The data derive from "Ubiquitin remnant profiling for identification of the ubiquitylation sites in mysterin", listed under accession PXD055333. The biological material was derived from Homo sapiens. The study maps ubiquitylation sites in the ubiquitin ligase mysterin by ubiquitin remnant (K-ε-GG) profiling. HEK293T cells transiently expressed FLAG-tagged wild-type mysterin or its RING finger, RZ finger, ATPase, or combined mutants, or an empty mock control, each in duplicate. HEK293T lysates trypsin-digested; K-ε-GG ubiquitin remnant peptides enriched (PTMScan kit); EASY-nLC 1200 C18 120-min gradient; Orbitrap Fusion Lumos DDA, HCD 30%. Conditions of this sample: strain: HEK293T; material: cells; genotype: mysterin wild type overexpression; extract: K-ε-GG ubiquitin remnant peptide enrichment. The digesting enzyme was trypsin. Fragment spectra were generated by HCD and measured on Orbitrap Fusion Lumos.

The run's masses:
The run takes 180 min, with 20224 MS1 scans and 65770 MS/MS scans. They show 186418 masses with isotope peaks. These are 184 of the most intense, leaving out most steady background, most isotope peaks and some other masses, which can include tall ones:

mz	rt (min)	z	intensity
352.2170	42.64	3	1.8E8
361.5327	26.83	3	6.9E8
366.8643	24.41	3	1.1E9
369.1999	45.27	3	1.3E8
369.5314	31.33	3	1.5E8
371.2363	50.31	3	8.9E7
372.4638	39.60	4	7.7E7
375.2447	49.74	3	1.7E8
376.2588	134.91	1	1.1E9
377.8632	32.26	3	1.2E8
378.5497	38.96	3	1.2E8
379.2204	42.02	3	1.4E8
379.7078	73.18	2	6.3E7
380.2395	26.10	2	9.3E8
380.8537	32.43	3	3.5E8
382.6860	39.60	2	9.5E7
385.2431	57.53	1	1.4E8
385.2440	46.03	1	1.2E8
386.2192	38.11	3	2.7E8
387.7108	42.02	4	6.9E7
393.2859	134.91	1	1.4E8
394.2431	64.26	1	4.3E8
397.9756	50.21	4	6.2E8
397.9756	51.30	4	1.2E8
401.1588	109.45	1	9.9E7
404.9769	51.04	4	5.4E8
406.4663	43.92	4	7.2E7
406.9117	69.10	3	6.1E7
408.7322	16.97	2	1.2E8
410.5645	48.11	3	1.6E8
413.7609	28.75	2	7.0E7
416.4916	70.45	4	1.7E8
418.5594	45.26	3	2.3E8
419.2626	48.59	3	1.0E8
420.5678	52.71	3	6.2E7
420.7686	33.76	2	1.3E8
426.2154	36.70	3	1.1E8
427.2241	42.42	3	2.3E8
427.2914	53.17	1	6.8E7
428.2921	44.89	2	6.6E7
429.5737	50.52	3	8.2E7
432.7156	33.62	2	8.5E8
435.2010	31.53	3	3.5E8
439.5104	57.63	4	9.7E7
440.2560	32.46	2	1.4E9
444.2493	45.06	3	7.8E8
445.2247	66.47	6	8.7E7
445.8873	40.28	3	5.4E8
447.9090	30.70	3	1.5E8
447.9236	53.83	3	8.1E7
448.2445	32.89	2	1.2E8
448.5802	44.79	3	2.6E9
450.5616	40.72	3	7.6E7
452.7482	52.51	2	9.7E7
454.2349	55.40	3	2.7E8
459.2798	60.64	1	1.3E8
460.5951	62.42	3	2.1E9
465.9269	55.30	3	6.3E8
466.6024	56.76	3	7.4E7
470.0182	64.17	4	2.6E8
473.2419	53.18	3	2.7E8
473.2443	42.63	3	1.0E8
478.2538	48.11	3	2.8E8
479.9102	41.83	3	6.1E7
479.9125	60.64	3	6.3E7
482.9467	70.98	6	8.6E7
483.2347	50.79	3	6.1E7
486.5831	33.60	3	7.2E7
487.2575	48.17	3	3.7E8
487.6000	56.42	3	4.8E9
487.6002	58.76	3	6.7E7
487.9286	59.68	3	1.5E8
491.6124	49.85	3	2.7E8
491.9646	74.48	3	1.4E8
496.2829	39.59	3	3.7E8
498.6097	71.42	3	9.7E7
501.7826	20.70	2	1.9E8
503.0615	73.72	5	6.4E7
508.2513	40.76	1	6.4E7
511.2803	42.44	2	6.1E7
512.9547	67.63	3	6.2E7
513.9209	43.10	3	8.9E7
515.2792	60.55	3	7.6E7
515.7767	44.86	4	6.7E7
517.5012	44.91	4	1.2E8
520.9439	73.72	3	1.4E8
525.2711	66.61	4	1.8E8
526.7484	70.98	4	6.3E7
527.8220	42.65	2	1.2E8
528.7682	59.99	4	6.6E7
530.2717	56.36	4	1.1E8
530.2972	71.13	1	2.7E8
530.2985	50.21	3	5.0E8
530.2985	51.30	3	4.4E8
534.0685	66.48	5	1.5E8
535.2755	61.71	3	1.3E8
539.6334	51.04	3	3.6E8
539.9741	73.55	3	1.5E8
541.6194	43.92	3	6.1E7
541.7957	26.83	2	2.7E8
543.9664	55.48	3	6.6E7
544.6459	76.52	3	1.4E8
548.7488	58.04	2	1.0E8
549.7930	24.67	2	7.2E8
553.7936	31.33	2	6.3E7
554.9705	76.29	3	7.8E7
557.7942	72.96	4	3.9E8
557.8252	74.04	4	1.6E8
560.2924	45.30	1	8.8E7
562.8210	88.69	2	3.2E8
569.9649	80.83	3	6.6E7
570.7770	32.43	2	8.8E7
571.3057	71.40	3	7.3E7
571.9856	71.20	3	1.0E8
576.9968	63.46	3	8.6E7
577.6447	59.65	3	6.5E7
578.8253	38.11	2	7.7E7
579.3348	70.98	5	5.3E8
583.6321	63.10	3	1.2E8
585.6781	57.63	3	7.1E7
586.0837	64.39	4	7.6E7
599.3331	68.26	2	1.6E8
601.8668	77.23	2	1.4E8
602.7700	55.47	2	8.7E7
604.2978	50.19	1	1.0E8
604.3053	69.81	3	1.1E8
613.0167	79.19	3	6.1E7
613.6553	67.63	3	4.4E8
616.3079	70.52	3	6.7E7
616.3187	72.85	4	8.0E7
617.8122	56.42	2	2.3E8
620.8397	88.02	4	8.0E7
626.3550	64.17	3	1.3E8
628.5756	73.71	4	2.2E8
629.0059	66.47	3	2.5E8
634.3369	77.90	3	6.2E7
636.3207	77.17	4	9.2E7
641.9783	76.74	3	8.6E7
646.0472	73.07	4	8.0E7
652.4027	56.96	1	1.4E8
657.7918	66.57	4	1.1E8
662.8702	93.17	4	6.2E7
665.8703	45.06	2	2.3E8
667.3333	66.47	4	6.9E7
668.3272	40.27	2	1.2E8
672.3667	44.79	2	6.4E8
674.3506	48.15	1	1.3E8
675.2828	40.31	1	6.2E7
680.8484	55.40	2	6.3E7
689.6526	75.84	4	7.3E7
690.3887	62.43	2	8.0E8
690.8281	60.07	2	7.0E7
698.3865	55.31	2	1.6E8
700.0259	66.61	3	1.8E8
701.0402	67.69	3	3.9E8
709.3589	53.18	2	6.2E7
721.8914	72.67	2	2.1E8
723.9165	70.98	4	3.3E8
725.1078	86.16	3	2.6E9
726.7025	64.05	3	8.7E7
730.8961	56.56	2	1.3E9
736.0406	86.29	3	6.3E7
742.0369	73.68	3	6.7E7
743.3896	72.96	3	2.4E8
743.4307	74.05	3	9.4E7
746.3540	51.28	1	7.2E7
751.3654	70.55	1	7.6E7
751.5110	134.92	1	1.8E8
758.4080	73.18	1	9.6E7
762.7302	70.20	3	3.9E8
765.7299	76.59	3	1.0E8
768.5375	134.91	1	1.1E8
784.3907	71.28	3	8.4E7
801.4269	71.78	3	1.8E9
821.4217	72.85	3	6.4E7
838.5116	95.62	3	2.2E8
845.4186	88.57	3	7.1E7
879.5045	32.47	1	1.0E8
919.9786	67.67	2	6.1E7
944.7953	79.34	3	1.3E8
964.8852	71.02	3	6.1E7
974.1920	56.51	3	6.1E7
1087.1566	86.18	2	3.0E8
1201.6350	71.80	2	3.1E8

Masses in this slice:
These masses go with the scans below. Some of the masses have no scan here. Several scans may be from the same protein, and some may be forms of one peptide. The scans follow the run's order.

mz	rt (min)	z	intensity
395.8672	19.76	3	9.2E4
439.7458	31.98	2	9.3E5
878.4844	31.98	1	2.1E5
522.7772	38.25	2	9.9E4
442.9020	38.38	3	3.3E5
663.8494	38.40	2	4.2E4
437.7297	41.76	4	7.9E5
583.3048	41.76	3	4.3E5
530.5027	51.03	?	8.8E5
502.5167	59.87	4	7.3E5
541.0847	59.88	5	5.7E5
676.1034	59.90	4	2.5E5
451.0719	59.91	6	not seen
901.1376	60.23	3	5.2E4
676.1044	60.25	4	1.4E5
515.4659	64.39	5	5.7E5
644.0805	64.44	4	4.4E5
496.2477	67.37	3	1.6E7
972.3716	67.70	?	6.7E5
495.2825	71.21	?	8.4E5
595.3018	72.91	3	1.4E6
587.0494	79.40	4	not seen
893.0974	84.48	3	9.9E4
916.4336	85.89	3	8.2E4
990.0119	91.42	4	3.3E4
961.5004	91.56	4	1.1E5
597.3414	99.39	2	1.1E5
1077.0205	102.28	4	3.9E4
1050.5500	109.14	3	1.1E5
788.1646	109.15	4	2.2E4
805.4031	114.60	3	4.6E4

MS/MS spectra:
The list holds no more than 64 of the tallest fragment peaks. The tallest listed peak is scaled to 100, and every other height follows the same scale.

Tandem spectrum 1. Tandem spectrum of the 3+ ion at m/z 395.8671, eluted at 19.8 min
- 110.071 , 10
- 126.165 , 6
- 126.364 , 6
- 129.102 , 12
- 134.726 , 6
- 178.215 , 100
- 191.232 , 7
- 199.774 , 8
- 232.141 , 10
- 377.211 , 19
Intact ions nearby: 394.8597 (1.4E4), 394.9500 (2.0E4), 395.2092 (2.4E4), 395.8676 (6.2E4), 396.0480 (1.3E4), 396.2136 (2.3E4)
ID: no confident match

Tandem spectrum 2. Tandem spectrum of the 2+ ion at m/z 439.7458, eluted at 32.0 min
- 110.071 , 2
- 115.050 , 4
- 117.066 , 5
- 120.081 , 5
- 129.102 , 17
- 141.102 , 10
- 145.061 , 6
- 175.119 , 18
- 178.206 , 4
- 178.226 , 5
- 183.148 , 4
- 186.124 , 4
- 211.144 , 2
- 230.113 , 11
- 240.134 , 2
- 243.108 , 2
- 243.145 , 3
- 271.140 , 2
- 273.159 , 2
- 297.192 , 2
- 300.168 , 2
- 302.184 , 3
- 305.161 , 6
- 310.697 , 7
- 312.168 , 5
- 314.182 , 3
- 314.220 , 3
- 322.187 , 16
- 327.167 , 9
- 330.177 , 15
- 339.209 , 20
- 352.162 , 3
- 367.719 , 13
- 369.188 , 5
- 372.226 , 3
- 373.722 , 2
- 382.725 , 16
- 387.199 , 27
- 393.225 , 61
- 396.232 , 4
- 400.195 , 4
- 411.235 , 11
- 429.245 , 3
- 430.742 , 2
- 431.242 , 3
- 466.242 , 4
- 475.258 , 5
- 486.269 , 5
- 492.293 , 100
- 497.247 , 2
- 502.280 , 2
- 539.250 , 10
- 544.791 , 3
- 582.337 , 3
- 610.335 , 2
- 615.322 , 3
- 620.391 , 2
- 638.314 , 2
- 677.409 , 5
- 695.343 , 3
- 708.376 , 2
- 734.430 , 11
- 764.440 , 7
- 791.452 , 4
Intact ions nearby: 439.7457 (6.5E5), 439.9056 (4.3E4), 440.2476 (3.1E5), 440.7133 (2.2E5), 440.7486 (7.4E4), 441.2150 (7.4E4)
ID: SGK[GG]VAFR
Reliability: 0.99
Other candidates: none
Peak identities: 117.066 = a2; 120.081 = immonium F; 145.061 = b2; 175.119 = y1; 300.168 = int. GK[GG]; 305.161 = y2-NH3; 322.187 = y2; 367.719 = y5++; 369.188 = b3-H2O; 387.199 = b3; 393.225 = y3; 396.232 = y6++; 430.742 = precursor-H2O++; 486.269 = b4; 492.293 = y4; 734.430 = y5; 791.452 = y6
Probably mixed in: GGAGVGSM[Oxidation]TK/2 at m/z 440.71, with 115.050 = b2; 243.108 = b4; 539.250 = y5; 638.314 = y6; 695.343 = y7

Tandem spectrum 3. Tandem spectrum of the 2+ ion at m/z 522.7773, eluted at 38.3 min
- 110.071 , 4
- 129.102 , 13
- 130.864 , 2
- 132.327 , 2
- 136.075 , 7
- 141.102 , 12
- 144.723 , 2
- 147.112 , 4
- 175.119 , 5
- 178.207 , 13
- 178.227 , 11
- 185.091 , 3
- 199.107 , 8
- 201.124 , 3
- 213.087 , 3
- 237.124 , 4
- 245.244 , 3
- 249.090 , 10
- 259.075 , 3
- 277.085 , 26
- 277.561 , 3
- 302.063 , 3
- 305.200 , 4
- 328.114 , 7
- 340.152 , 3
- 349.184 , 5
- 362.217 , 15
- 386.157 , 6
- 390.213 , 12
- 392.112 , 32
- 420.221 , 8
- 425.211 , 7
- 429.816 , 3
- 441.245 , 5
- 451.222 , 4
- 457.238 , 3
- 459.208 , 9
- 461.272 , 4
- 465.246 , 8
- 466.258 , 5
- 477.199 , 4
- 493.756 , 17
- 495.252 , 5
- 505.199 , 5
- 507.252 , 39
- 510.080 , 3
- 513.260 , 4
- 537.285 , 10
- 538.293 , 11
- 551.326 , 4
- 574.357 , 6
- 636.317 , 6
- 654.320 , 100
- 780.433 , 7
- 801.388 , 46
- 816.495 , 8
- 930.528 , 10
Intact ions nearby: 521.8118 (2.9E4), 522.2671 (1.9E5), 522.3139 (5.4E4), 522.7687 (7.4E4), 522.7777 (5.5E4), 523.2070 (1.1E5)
ID: YTK[GG]LSYR
Reliability: 0.70
Other candidates: none
Peak identities: 136.075 = immonium Y; 175.119 = y1; 237.124 = a2; 425.211 = y3; 441.245 = y6++; 507.252 = b3; 538.293 = y4; 780.433 = y5

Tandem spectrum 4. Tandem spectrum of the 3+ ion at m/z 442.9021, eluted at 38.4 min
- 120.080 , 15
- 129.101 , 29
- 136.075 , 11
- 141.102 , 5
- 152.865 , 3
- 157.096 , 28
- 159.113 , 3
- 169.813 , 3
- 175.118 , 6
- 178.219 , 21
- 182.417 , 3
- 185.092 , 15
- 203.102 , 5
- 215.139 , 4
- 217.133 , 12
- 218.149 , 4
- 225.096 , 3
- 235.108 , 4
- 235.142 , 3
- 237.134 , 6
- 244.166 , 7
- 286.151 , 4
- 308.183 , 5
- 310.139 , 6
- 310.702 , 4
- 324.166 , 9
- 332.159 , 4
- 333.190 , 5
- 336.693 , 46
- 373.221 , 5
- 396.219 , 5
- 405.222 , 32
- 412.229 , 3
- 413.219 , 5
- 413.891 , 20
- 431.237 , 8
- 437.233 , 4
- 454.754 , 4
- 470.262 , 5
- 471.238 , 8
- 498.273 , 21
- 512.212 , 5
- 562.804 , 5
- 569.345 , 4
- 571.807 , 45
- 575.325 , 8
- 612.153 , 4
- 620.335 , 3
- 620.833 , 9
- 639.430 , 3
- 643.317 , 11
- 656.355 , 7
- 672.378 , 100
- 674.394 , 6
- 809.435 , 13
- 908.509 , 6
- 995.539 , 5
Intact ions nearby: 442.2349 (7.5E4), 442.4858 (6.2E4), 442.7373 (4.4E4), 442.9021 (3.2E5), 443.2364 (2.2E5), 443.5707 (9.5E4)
ID: SPFSVHPK[GG]TGR
Reliability: 0.99
Other candidates: none
Peak identities: 120.080 = immonium F; 157.096 = a2; 175.118 = y1; 185.092 = b2; 235.108 = int. FS; 237.134 = int. VH; 324.166 = int. SVH; 332.159 = b3; 333.190 = y3; 336.693 = y5++; 396.219 = y6-H2O++; 405.222 = y6++; 413.891 = y10+++; 437.233 = precursor-NH3+++; 454.754 = y7++; 471.238 = int. FSVH; 498.273 = y8++; 562.804 = y9-H2O++; 571.807 = y9++; 575.325 = y4; 620.335 = y10++; 672.378 = y5; 809.435 = y6; 908.509 = y7; 995.539 = y8

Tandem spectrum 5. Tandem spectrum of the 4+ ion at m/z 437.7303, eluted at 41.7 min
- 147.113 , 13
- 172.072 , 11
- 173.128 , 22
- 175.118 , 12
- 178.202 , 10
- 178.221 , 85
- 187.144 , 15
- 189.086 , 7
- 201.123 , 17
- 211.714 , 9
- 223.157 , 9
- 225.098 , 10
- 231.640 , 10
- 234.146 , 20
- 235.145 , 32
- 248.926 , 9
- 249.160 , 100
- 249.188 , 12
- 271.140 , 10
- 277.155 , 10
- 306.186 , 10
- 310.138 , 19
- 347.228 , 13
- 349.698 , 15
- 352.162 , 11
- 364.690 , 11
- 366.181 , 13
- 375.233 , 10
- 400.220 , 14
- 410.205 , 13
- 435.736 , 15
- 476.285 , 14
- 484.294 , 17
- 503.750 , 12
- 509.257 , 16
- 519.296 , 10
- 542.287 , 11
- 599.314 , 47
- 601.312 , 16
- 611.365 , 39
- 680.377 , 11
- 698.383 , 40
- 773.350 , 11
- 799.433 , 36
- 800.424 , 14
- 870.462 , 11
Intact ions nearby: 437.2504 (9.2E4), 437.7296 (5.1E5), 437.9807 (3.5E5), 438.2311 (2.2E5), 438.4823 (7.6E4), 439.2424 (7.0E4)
ID: YIK[GG]TSGNATVDHLSK
Reliability: 0.99
Other candidates: none
Peak identities: 147.113 = y1; 172.072 = int. GN; 173.128 = int. TV-CO; 189.086 = int. TS; 201.123 = int. TV; 234.146 = y2; 249.160 = a2; 277.155 = b2; 347.228 = y3; 349.698 = y6++; 352.162 = int. VDH; 366.181 = int. DHL; 400.220 = y7++; 435.736 = y8++; 484.294 = y4; 519.296 = b3; 599.314 = y5; 680.377 = y6-H2O; 698.383 = y6; 799.433 = y7; 870.462 = y8

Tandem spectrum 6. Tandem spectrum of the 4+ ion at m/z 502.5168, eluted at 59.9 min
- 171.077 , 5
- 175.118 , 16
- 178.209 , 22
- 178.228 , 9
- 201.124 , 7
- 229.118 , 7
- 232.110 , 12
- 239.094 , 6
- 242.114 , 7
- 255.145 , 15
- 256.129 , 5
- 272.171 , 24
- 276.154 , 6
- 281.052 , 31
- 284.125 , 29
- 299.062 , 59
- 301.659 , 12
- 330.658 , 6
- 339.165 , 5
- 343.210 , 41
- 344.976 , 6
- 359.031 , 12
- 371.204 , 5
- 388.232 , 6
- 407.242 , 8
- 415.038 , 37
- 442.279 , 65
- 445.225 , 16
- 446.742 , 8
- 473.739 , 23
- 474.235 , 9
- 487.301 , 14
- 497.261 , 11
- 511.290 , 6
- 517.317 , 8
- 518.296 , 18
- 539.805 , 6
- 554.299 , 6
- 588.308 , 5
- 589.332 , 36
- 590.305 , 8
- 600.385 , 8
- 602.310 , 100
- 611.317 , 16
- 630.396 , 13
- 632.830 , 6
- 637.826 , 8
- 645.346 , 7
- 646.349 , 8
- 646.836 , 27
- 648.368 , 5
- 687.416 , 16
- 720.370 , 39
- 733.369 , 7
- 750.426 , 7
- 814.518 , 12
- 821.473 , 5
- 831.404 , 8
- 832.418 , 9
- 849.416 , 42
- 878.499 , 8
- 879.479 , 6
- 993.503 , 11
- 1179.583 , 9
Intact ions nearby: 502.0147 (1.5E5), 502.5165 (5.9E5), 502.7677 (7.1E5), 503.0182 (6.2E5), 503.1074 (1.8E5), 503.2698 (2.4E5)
ID: LGVHTK[GG]GADIDALC[Carbamidomethyl]VAPR
Reliability: 0.99
Other candidates: none
Peak identities: 175.118 = y1; 255.145 = y2-NH3; 272.171 = y2; 301.659 = y5++; 343.210 = y3; 371.204 = int. K[GG]GA; 407.242 = b4; 442.279 = y4; 497.261 = b9++; 602.310 = y5; 611.317 = b11++; 637.826 = b12-H2O++; 646.836 = b12++; 750.426 = b6

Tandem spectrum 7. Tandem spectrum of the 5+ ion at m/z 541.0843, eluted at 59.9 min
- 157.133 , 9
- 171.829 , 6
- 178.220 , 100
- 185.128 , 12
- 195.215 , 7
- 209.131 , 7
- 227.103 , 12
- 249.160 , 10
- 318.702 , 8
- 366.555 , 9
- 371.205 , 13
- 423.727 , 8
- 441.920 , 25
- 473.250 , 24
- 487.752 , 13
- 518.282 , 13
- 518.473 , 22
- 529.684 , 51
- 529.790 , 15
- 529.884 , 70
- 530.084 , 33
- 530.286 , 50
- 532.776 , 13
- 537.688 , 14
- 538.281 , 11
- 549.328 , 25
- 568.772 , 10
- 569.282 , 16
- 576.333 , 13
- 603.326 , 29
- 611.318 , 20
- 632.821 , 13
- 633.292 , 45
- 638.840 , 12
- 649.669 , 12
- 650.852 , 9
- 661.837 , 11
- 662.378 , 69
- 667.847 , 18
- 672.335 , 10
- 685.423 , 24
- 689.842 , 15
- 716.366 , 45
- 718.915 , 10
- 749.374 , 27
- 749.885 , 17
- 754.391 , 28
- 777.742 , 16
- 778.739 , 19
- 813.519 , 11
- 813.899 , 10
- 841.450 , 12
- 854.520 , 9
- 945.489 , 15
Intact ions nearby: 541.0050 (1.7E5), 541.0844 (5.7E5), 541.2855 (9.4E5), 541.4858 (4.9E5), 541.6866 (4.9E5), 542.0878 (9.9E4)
ID: K[GG]QALAEHEDELPEHFKPSQLIK
Reliability: 0.90
Other candidates: none
Peak identities: 366.555 = y9+++; 371.205 = b2; 441.920 = y11+++; 537.688 = precursor-NH3^5; 549.328 = y9++; 568.772 = b9++; 633.292 = b10++; 649.669 = y16+++; 662.378 = y11++; 685.423 = y6; 689.842 = b11++; 716.366 = y18+++; 718.915 = y12++; 777.742 = y20+++; 813.519 = y7

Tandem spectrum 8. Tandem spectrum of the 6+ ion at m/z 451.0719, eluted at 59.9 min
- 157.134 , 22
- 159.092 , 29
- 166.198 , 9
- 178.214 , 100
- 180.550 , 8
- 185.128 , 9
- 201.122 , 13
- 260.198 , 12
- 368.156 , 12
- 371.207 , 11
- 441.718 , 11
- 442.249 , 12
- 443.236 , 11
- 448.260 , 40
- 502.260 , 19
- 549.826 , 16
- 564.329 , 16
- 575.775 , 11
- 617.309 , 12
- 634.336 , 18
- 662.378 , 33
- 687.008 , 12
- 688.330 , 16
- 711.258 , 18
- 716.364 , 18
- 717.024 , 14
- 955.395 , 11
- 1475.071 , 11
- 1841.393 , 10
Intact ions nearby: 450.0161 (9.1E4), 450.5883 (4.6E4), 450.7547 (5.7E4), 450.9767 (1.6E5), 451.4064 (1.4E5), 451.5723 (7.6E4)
The same neutral mass as scan 7, in a different charge state and at about the same time. The peaks in common include scan 7's b2, y11++ and y18+++.
ID: K[GG]QALAEHEDELPEHFKPSQLIK
Reliability: 0.60
Other candidates: none
Peak identities: 260.198 = y2; 371.207 = b2; 442.249 = b3; 502.260 = b8-H2O++; 662.378 = y11++; 716.364 = y18+++

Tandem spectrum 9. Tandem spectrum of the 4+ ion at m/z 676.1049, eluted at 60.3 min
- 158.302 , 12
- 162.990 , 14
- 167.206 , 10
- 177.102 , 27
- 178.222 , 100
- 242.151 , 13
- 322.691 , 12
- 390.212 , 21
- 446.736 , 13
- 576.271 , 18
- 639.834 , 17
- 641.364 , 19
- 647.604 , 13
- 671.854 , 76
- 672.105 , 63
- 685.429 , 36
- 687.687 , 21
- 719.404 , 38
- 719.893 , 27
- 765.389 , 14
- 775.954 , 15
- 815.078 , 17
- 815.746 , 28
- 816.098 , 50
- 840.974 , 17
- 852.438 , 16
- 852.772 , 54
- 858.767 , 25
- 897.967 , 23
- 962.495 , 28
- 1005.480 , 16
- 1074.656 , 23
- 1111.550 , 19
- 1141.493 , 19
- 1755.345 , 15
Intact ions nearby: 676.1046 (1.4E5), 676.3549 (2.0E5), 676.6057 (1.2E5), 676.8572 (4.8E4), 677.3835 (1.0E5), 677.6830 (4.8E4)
ID: KQALAEHEDELPEHFK[GG]PSQLIK
Reliability: 0.85
Other candidates: none
Peak identities: 576.271 = b10++; 641.364 = b6; 671.854 = precursor-NH3++++; 672.105 = precursor-NH3++++ M+1; 685.429 = y6; 687.687 = y16+++; 719.404 = y11++; 815.746 = y20+++; 852.438 = b21+++; 897.967 = y14++; 962.495 = y15++; 1005.480 = b9-NH3

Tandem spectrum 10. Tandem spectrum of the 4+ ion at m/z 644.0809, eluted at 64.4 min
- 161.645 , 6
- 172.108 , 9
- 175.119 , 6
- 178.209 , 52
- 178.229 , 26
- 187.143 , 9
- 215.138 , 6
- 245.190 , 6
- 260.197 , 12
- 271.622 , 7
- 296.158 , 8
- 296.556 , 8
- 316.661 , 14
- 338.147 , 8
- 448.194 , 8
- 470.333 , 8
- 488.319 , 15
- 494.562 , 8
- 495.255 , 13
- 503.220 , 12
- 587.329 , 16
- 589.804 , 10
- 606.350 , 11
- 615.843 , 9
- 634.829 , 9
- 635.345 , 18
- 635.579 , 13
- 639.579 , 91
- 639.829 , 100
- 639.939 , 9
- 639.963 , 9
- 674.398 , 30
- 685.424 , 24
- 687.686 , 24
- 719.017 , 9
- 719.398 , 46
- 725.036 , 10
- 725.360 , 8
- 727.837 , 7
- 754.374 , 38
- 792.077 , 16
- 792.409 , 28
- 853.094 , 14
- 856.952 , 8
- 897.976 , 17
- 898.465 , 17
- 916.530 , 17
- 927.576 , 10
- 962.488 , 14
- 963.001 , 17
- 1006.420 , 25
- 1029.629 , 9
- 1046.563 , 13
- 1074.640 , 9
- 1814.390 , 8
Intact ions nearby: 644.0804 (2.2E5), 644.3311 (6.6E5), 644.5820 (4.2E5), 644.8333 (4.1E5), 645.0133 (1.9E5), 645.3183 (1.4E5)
Relative to scan 9, this peptide measures about 128.10 Da lighter. Shared peaks include scan 9's y6, y11++, y14++, y15++ and y16+++.
ID: QALAEHEDELPEHFK[GG]PSQLIK
Reliability: 0.98
Other candidates: none
Peak identities: 172.108 = a2; 187.143 = y3++; 260.197 = y2; 296.158 = b3-NH3; 316.661 = b6-H2O++; 338.147 = int. AEH; 495.255 = b5-H2O; 503.220 = b9-H2O++; 606.350 = y9++; 639.579 = precursor-H2O++++; 639.829 = precursor-NH3++++; 685.424 = y6; 687.686 = y16+++; 719.398 = y11++; 754.374 = y18+++; 792.077 = y19+++; 792.409 = y19+++ M+1; 897.976 = y14++; 927.576 = y7; 962.488 = y15++; 1006.420 = b9-NH3; 1074.640 = y8

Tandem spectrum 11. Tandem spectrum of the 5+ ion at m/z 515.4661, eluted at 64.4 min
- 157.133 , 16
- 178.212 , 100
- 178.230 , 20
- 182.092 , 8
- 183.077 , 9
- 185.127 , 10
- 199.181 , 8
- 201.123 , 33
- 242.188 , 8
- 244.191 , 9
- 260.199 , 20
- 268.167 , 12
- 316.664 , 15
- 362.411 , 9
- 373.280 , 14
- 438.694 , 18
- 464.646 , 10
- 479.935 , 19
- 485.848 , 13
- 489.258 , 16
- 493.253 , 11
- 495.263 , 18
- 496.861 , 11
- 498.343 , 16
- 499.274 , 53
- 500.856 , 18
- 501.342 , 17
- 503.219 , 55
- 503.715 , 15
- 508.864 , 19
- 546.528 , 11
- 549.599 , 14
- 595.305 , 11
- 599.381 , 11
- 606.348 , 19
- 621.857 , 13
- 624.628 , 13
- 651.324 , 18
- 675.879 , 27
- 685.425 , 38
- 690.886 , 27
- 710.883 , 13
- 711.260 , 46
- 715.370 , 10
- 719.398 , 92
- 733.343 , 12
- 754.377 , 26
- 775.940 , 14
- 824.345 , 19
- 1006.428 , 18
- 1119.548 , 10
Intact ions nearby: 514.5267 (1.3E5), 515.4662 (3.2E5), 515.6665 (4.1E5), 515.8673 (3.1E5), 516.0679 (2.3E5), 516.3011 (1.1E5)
Same neutral mass as scan 10, at another charge and at about the same time. Recurring here: that scan's y2, y6, y9++, y11++ and y18+++.
ID: QALAEHEDELPEHFK[GG]PSQLIK
Reliability: 0.90
Other candidates: none
Peak identities: 157.133 = int. AL-CO; 182.092 = b2-H2O; 183.077 = b2-NH3; 185.127 = int. AL; 242.188 = y2-H2O; 260.199 = y2; 316.664 = b6-H2O++; 373.280 = y3; 438.694 = b8-H2O++; 479.935 = y11+++; 495.263 = b5-H2O; 501.342 = y4; 503.219 = b9-H2O++; 503.715 = b9-NH3++; 606.348 = y9++; 685.425 = y6; 710.883 = y11-NH3++; 719.398 = y11++; 754.377 = y18+++; 775.940 = y12++; 1006.428 = b9-NH3

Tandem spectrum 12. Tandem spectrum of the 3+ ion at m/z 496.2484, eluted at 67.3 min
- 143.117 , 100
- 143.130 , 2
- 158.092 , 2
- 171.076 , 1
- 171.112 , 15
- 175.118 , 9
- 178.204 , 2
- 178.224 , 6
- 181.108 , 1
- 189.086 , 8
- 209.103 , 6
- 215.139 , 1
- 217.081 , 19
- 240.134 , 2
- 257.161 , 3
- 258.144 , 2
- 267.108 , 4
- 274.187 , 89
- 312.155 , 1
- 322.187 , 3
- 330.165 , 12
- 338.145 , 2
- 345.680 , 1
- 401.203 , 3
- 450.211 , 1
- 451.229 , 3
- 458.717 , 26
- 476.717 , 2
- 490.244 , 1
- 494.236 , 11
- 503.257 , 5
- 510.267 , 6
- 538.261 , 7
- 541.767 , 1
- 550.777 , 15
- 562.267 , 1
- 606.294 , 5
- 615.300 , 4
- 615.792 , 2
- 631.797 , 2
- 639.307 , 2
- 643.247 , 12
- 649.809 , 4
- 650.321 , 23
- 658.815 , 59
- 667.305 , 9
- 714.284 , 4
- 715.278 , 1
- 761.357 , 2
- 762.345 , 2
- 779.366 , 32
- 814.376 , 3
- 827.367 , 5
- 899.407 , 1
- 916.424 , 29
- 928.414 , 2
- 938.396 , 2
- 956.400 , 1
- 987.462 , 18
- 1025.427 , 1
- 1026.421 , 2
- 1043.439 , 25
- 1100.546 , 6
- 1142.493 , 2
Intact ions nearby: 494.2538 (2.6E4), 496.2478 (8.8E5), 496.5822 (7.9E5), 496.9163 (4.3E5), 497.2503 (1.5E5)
ID: no peptide assigned

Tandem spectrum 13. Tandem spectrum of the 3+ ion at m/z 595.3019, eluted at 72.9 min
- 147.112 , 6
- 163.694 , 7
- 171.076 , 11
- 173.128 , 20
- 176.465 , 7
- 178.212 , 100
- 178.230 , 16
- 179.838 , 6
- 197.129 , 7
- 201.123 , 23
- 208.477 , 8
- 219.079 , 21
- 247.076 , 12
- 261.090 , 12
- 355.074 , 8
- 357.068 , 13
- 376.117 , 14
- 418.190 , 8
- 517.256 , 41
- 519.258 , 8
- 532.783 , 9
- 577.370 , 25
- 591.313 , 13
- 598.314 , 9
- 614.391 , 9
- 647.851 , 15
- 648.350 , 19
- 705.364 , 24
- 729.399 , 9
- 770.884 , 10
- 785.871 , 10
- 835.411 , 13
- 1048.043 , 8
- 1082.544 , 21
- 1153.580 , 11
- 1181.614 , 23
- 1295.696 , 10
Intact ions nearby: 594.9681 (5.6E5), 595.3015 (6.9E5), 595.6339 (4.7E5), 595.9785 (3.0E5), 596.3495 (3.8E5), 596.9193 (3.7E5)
ID: NYPDLSLGDYSLLWK
Reliability: 0.90
Other candidates: none
Peak identities: 147.112 = y1; 591.313 = y10++; 647.851 = y11++; 648.350 = y11++ M+1; 705.364 = y12++; 835.411 = y14++; 1181.614 = y10

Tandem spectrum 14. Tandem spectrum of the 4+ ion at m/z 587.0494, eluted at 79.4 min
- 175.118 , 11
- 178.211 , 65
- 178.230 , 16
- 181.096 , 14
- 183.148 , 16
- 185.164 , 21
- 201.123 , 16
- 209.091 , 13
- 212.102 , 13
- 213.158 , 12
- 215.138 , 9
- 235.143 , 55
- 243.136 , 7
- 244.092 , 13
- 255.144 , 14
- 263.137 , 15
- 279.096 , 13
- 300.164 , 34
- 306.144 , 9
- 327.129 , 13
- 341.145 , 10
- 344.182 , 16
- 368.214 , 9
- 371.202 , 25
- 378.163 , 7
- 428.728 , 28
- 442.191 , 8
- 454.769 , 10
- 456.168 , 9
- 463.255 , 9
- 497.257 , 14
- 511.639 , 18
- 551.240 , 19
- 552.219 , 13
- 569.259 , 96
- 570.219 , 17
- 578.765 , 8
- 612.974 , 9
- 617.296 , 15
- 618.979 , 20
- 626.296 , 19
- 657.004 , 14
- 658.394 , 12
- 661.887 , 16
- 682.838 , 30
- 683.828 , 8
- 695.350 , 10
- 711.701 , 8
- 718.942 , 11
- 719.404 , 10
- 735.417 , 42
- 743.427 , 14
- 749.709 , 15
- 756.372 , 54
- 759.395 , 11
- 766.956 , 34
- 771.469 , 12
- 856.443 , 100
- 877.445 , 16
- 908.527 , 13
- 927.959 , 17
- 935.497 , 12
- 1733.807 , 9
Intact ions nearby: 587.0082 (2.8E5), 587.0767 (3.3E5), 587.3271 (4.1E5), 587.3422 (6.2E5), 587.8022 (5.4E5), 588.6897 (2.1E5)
ID: VYDLTK[GG]FLEEHPGGEEVLR
Reliability: 0.99
Other candidates: none
Peak identities: 175.118 = y1; 212.102 = int. PGG; 235.143 = a2; 244.092 = int. GGE; 263.137 = b2; 341.145 = int. PGGE; 378.163 = b3; 428.728 = y8++; 497.257 = y9++; 617.296 = y11-H2O++; 618.979 = y15+++; 626.296 = y11++; 682.838 = y12++; 756.372 = y13++; 759.395 = y7; 856.443 = y8; 877.445 = y14++; 927.959 = y15++

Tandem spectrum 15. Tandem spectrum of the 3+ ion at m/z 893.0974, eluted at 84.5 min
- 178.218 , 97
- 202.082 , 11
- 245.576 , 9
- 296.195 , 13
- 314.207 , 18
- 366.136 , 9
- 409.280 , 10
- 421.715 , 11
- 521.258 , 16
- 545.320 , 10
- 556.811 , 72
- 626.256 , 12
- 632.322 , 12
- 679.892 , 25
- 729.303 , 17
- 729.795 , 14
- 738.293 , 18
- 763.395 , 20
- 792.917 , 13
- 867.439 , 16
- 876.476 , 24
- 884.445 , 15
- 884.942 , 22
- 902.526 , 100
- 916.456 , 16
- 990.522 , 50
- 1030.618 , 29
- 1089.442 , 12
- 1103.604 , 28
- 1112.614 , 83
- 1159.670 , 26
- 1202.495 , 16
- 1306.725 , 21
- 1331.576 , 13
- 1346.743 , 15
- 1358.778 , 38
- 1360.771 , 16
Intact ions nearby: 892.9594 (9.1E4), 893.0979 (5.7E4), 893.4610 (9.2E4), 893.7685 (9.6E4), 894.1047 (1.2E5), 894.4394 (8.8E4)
ID: EGNDLYHEMIESGVINLK[GG]DATSK
Reliability: 0.90
Other candidates: none
Peak identities: 521.258 = y5; 729.303 = b13-H2O++; 729.795 = b13-NH3++; 763.395 = y6; 876.476 = y7; 916.456 = y16-NH3++; 990.522 = y8; 1089.442 = b9; 1103.604 = y9; 1202.495 = b10; 1331.576 = b11; 1346.743 = y12

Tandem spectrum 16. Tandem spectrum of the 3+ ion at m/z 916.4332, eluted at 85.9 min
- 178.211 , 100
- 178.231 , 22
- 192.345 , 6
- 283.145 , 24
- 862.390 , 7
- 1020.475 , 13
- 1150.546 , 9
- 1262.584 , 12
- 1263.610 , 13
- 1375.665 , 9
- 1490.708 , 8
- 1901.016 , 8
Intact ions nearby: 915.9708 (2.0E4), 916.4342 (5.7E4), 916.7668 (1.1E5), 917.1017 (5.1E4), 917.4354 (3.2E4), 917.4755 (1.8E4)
ID: YFEEYALVNQDILENK[GG]ESWDK
Reliability: 0.85
Other candidates: none
Peak identities: 283.145 = a2; 1020.475 = y7; 1150.546 = b18++; 1262.584 = y9; 1375.665 = y10; 1490.708 = y11

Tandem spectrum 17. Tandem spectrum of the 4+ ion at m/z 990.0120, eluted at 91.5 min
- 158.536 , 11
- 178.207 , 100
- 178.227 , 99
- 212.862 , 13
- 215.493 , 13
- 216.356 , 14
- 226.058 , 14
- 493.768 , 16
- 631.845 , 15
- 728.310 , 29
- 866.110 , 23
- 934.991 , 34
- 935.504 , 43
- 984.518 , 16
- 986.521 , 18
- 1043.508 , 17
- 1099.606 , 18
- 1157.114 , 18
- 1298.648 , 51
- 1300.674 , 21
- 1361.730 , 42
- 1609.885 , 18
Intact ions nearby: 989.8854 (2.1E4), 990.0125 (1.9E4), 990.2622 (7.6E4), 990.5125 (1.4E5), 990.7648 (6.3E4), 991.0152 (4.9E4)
ID: K[GG]GSITSVQAIYVPADDLTDPAPATTFAHLDATTVLSR
Reliability: 0.60
Other candidates: none
Peak identities: 493.768 = b9++; 631.845 = b11++; 866.110 = y25+++; 934.991 = y18++; 986.521 = b9; 1099.606 = b10; 1298.648 = y25++; 1361.730 = b12

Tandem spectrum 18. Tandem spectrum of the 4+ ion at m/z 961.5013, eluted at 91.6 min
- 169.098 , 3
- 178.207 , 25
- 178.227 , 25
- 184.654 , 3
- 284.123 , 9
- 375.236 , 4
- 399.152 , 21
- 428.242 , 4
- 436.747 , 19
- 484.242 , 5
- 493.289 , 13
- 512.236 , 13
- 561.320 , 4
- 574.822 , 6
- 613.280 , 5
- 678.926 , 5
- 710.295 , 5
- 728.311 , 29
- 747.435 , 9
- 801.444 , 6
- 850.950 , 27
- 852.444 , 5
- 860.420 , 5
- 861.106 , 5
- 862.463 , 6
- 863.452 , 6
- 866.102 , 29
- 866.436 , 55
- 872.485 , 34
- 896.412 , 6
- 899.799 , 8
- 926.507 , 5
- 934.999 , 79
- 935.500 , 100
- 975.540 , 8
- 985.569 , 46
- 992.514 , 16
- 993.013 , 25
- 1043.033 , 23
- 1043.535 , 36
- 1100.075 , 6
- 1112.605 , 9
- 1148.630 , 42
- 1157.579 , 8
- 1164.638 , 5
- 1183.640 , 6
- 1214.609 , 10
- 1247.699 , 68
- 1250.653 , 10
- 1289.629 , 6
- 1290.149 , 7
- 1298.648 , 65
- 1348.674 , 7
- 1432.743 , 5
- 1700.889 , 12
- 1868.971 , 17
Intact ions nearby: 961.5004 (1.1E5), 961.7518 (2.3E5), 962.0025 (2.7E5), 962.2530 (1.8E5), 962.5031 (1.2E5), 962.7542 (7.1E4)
ID: KGSITSVQAIYVPADDLTDPAPATTFAHLDATTVLSR
Reliability: 0.90
Other candidates: none
Peak identities: 169.098 = b2-NH3; 284.123 = int. PAD; 375.236 = y3; 399.152 = int. PADD; 436.747 = b9++; 493.289 = b10++; 512.236 = int. PADDL; 574.822 = b11++; 613.280 = int. PADDLT; 747.435 = y7; 801.444 = b8; 850.950 = y16++; 862.463 = y8; 866.102 = y25+++; 866.436 = y25+++ M+1; 872.485 = b9; 934.999 = y18++; 935.500 = y18++ M+1; 975.540 = y9; 985.569 = b10; 992.514 = y19++; 993.013 = y19++ M+1; 1043.033 = y20++; 1043.535 = y20++ M+1; 1112.605 = y10; 1148.630 = b11; 1183.640 = y11; 1214.609 = y23++; 1247.699 = b12; 1289.629 = y25-H2O++; 1290.149 = y25-NH3++; 1298.648 = y25++; 1700.889 = y16; 1868.971 = y18

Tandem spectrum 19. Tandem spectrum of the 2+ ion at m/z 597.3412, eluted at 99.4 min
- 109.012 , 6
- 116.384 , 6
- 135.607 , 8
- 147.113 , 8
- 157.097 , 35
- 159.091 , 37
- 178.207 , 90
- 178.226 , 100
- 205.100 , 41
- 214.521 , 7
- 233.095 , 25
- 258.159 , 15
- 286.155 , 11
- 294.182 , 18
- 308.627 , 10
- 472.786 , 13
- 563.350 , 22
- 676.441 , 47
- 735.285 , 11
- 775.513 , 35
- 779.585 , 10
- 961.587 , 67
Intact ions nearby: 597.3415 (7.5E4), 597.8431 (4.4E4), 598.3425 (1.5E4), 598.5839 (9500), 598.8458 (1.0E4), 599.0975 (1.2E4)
ID: TMWVIGLVFK
Reliability: 0.99
Other candidates: none
Peak identities: 147.113 = y1; 159.091 = immonium W; 205.100 = a2; 233.095 = b2; 258.159 = int. WV-CO; 286.155 = int. WV; 294.182 = y2; 472.786 = y8-NH3++; 563.350 = y5; 676.441 = y6; 775.513 = y7; 961.587 = y8

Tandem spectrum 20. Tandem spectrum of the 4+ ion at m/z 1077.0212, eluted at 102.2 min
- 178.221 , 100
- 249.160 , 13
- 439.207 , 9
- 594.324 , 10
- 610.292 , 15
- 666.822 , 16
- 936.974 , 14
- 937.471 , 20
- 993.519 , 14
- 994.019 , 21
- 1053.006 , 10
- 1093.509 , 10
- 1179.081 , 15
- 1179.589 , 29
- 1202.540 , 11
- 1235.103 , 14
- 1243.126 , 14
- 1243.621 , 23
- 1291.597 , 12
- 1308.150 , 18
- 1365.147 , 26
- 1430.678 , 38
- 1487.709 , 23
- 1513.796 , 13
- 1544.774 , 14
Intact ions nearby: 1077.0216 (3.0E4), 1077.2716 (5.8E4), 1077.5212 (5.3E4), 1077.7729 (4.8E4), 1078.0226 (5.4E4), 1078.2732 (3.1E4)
ID: YIEEQQATQQLIMDEQDQQLEMVSGSIQVLK[GG]HMSGR
Reliability: 0.60
Other candidates: none
Peak identities: 249.160 = a2; 936.974 = y16++; 937.471 = y16++ M+1; 993.519 = y17++; 994.019 = y17++ M+1; 1179.081 = y20++; 1179.589 = y20++ M+1; 1202.540 = b10-NH3; 1243.126 = y21++; 1243.621 = y21++ M+1; 1365.147 = y23++; 1430.678 = y24++; 1513.796 = y13

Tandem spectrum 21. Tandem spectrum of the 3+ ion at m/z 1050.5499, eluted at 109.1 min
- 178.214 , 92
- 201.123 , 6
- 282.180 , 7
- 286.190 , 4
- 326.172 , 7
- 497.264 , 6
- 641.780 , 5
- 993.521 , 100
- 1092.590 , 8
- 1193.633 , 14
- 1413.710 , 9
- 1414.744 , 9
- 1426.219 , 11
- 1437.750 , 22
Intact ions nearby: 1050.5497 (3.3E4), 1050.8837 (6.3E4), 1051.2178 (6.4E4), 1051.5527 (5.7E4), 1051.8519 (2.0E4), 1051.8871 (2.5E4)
ID: ISVPIDLQK[GG]VDQFDPFTVPTISFIC[Carbamidomethyl]R
Reliability: 0.60
Other candidates: none
Peak identities: 201.123 = b2; 282.180 = b3-H2O; 326.172 = int. PID; 497.264 = y8++; 993.521 = y8; 1092.590 = y9; 1193.633 = y10; 1437.750 = y12

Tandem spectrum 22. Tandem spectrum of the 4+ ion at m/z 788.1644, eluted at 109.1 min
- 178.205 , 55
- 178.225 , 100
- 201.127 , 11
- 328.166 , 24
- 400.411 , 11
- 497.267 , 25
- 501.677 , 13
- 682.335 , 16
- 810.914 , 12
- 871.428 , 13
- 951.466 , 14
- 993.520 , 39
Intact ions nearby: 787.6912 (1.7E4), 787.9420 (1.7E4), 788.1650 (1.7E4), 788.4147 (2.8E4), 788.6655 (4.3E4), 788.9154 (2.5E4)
ID: ISVPIDLQK[GG]VDQFDPFTVPTISFIC[Carbamidomethyl]R
Reliability: 0.60
Other candidates: none
Peak identities: 201.127 = b2; 497.267 = y8++; 682.335 = y5; 993.520 = y8

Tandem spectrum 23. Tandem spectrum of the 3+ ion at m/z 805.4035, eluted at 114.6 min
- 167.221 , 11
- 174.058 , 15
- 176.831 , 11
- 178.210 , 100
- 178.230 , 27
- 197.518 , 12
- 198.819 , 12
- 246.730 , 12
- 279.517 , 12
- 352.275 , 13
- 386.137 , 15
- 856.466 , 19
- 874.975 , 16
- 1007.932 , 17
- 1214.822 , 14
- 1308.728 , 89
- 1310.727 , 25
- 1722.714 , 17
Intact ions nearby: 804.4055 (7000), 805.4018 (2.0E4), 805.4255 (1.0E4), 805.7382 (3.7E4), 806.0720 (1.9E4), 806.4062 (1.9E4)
ID: [Acetyl]-METFDPTELPELLK[GG]LYYR
Reliability: 0.60
Other candidates: none
Peak identities: 174.058 = b1; 386.137 = b3-H2O; 856.466 = y5; 874.975 = y13++; 1308.728 = y9

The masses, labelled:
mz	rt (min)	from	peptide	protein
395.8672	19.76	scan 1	not assigned	-
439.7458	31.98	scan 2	SGK[GG]VAFR	FSCN1
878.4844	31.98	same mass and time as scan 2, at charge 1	SGK[GG]VAFR	FSCN1
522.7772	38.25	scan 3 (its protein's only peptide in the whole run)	YTK[GG]LSYR (uncertain)	USP12 (or a close relative), if the peptide is right (rests on one peptide)
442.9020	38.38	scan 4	SPFSVHPK[GG]TGR	PRIM1
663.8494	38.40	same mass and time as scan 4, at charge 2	SPFSVHPK[GG]TGR	PRIM1
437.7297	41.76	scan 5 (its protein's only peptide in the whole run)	YIK[GG]TSGNATVDHLSK	RNF2 (rests on one peptide)
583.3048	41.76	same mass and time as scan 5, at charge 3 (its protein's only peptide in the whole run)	YIK[GG]TSGNATVDHLSK	RNF2 (rests on one peptide)
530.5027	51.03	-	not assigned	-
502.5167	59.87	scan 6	LGVHTK[GG]GADIDALC[Carbamidomethyl]VAPR	PAPOLA (or a close relative)
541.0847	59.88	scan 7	K[GG]QALAEHEDELPEHFKPSQLIK	PHF2
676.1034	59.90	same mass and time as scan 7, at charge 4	K[GG]QALAEHEDELPEHFKPSQLIK	PHF2
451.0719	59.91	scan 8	K[GG]QALAEHEDELPEHFKPSQLIK (uncertain)	PHF2, if the peptide is right
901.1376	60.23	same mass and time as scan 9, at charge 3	KQALAEHEDELPEHFK[GG]PSQLIK	PHF2
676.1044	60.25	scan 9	KQALAEHEDELPEHFK[GG]PSQLIK	PHF2
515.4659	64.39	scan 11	QALAEHEDELPEHFK[GG]PSQLIK	PHF2
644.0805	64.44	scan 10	QALAEHEDELPEHFK[GG]PSQLIK	PHF2
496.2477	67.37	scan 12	not assigned	-
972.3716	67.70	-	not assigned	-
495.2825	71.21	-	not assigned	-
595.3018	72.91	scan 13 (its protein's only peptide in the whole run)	NYPDLSLGDYSLLWK	CYP21A2 (rests on one peptide)
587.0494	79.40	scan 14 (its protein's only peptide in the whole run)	VYDLTK[GG]FLEEHPGGEEVLR	CYB5A (rests on one peptide)
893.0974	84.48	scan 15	EGNDLYHEMIESGVINLK[GG]DATSK	ATP5F1B
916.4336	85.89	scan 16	YFEEYALVNQDILENK[GG]ESWDK	PRIM1
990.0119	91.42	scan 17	K[GG]GSITSVQAIYVPADDLTDPAPATTFAHLDATTVLSR (uncertain)	ATP5F1B, if the peptide is right
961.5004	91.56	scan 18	KGSITSVQAIYVPADDLTDPAPATTFAHLDATTVLSR	ATP5F1B
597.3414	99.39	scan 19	TMWVIGLVFK	PAPOLA
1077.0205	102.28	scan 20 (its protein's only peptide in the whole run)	YIEEQQATQQLIMDEQDQQLEMVSGSIQVLK[GG]HMSGR (uncertain)	STX10, if the peptide is right (rests on one peptide)
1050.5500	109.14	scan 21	ISVPIDLQK[GG]VDQFDPFTVPTISFIC[Carbamidomethyl]R (uncertain)	PRIM1, if the peptide is right
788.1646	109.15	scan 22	ISVPIDLQK[GG]VDQFDPFTVPTISFIC[Carbamidomethyl]R (uncertain)	PRIM1, if the peptide is right
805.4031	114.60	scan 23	[Acetyl]-METFDPTELPELLK[GG]LYYR (uncertain)	PRIM1, if the peptide is right

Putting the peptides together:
- Scans 4 and 16: 2 peptides of DNA primase small subunit (PRIM1, P49642). These scans cover residues 222-242 and 319-329 of its 420 residues. Scans 21, 22 and 23 may belong here too.
- Scans 6 and 19: 2 peptides of Poly(A) polymerase alpha (PAPOLA, P51003). These scans cover residues 105-122 and 435-444 of its 745 residues. 1 of the peptides could also come from a close relative.
- Scans 7, 9, 10 and 11: 2 peptides of Lysine-specific demethylase PHF2 (PHF2, O75151). These scans cover residues 412-433 of its 1096 residues. Scan 8 may belong here too.
- Scans 15 and 18: 2 peptides of ATP synthase F(1) complex subunit beta, mitochondrial (ATP5F1B, P06576). These scans cover residues 242-264 and 351-387 of its 529 residues. Scan 17 may belong here too.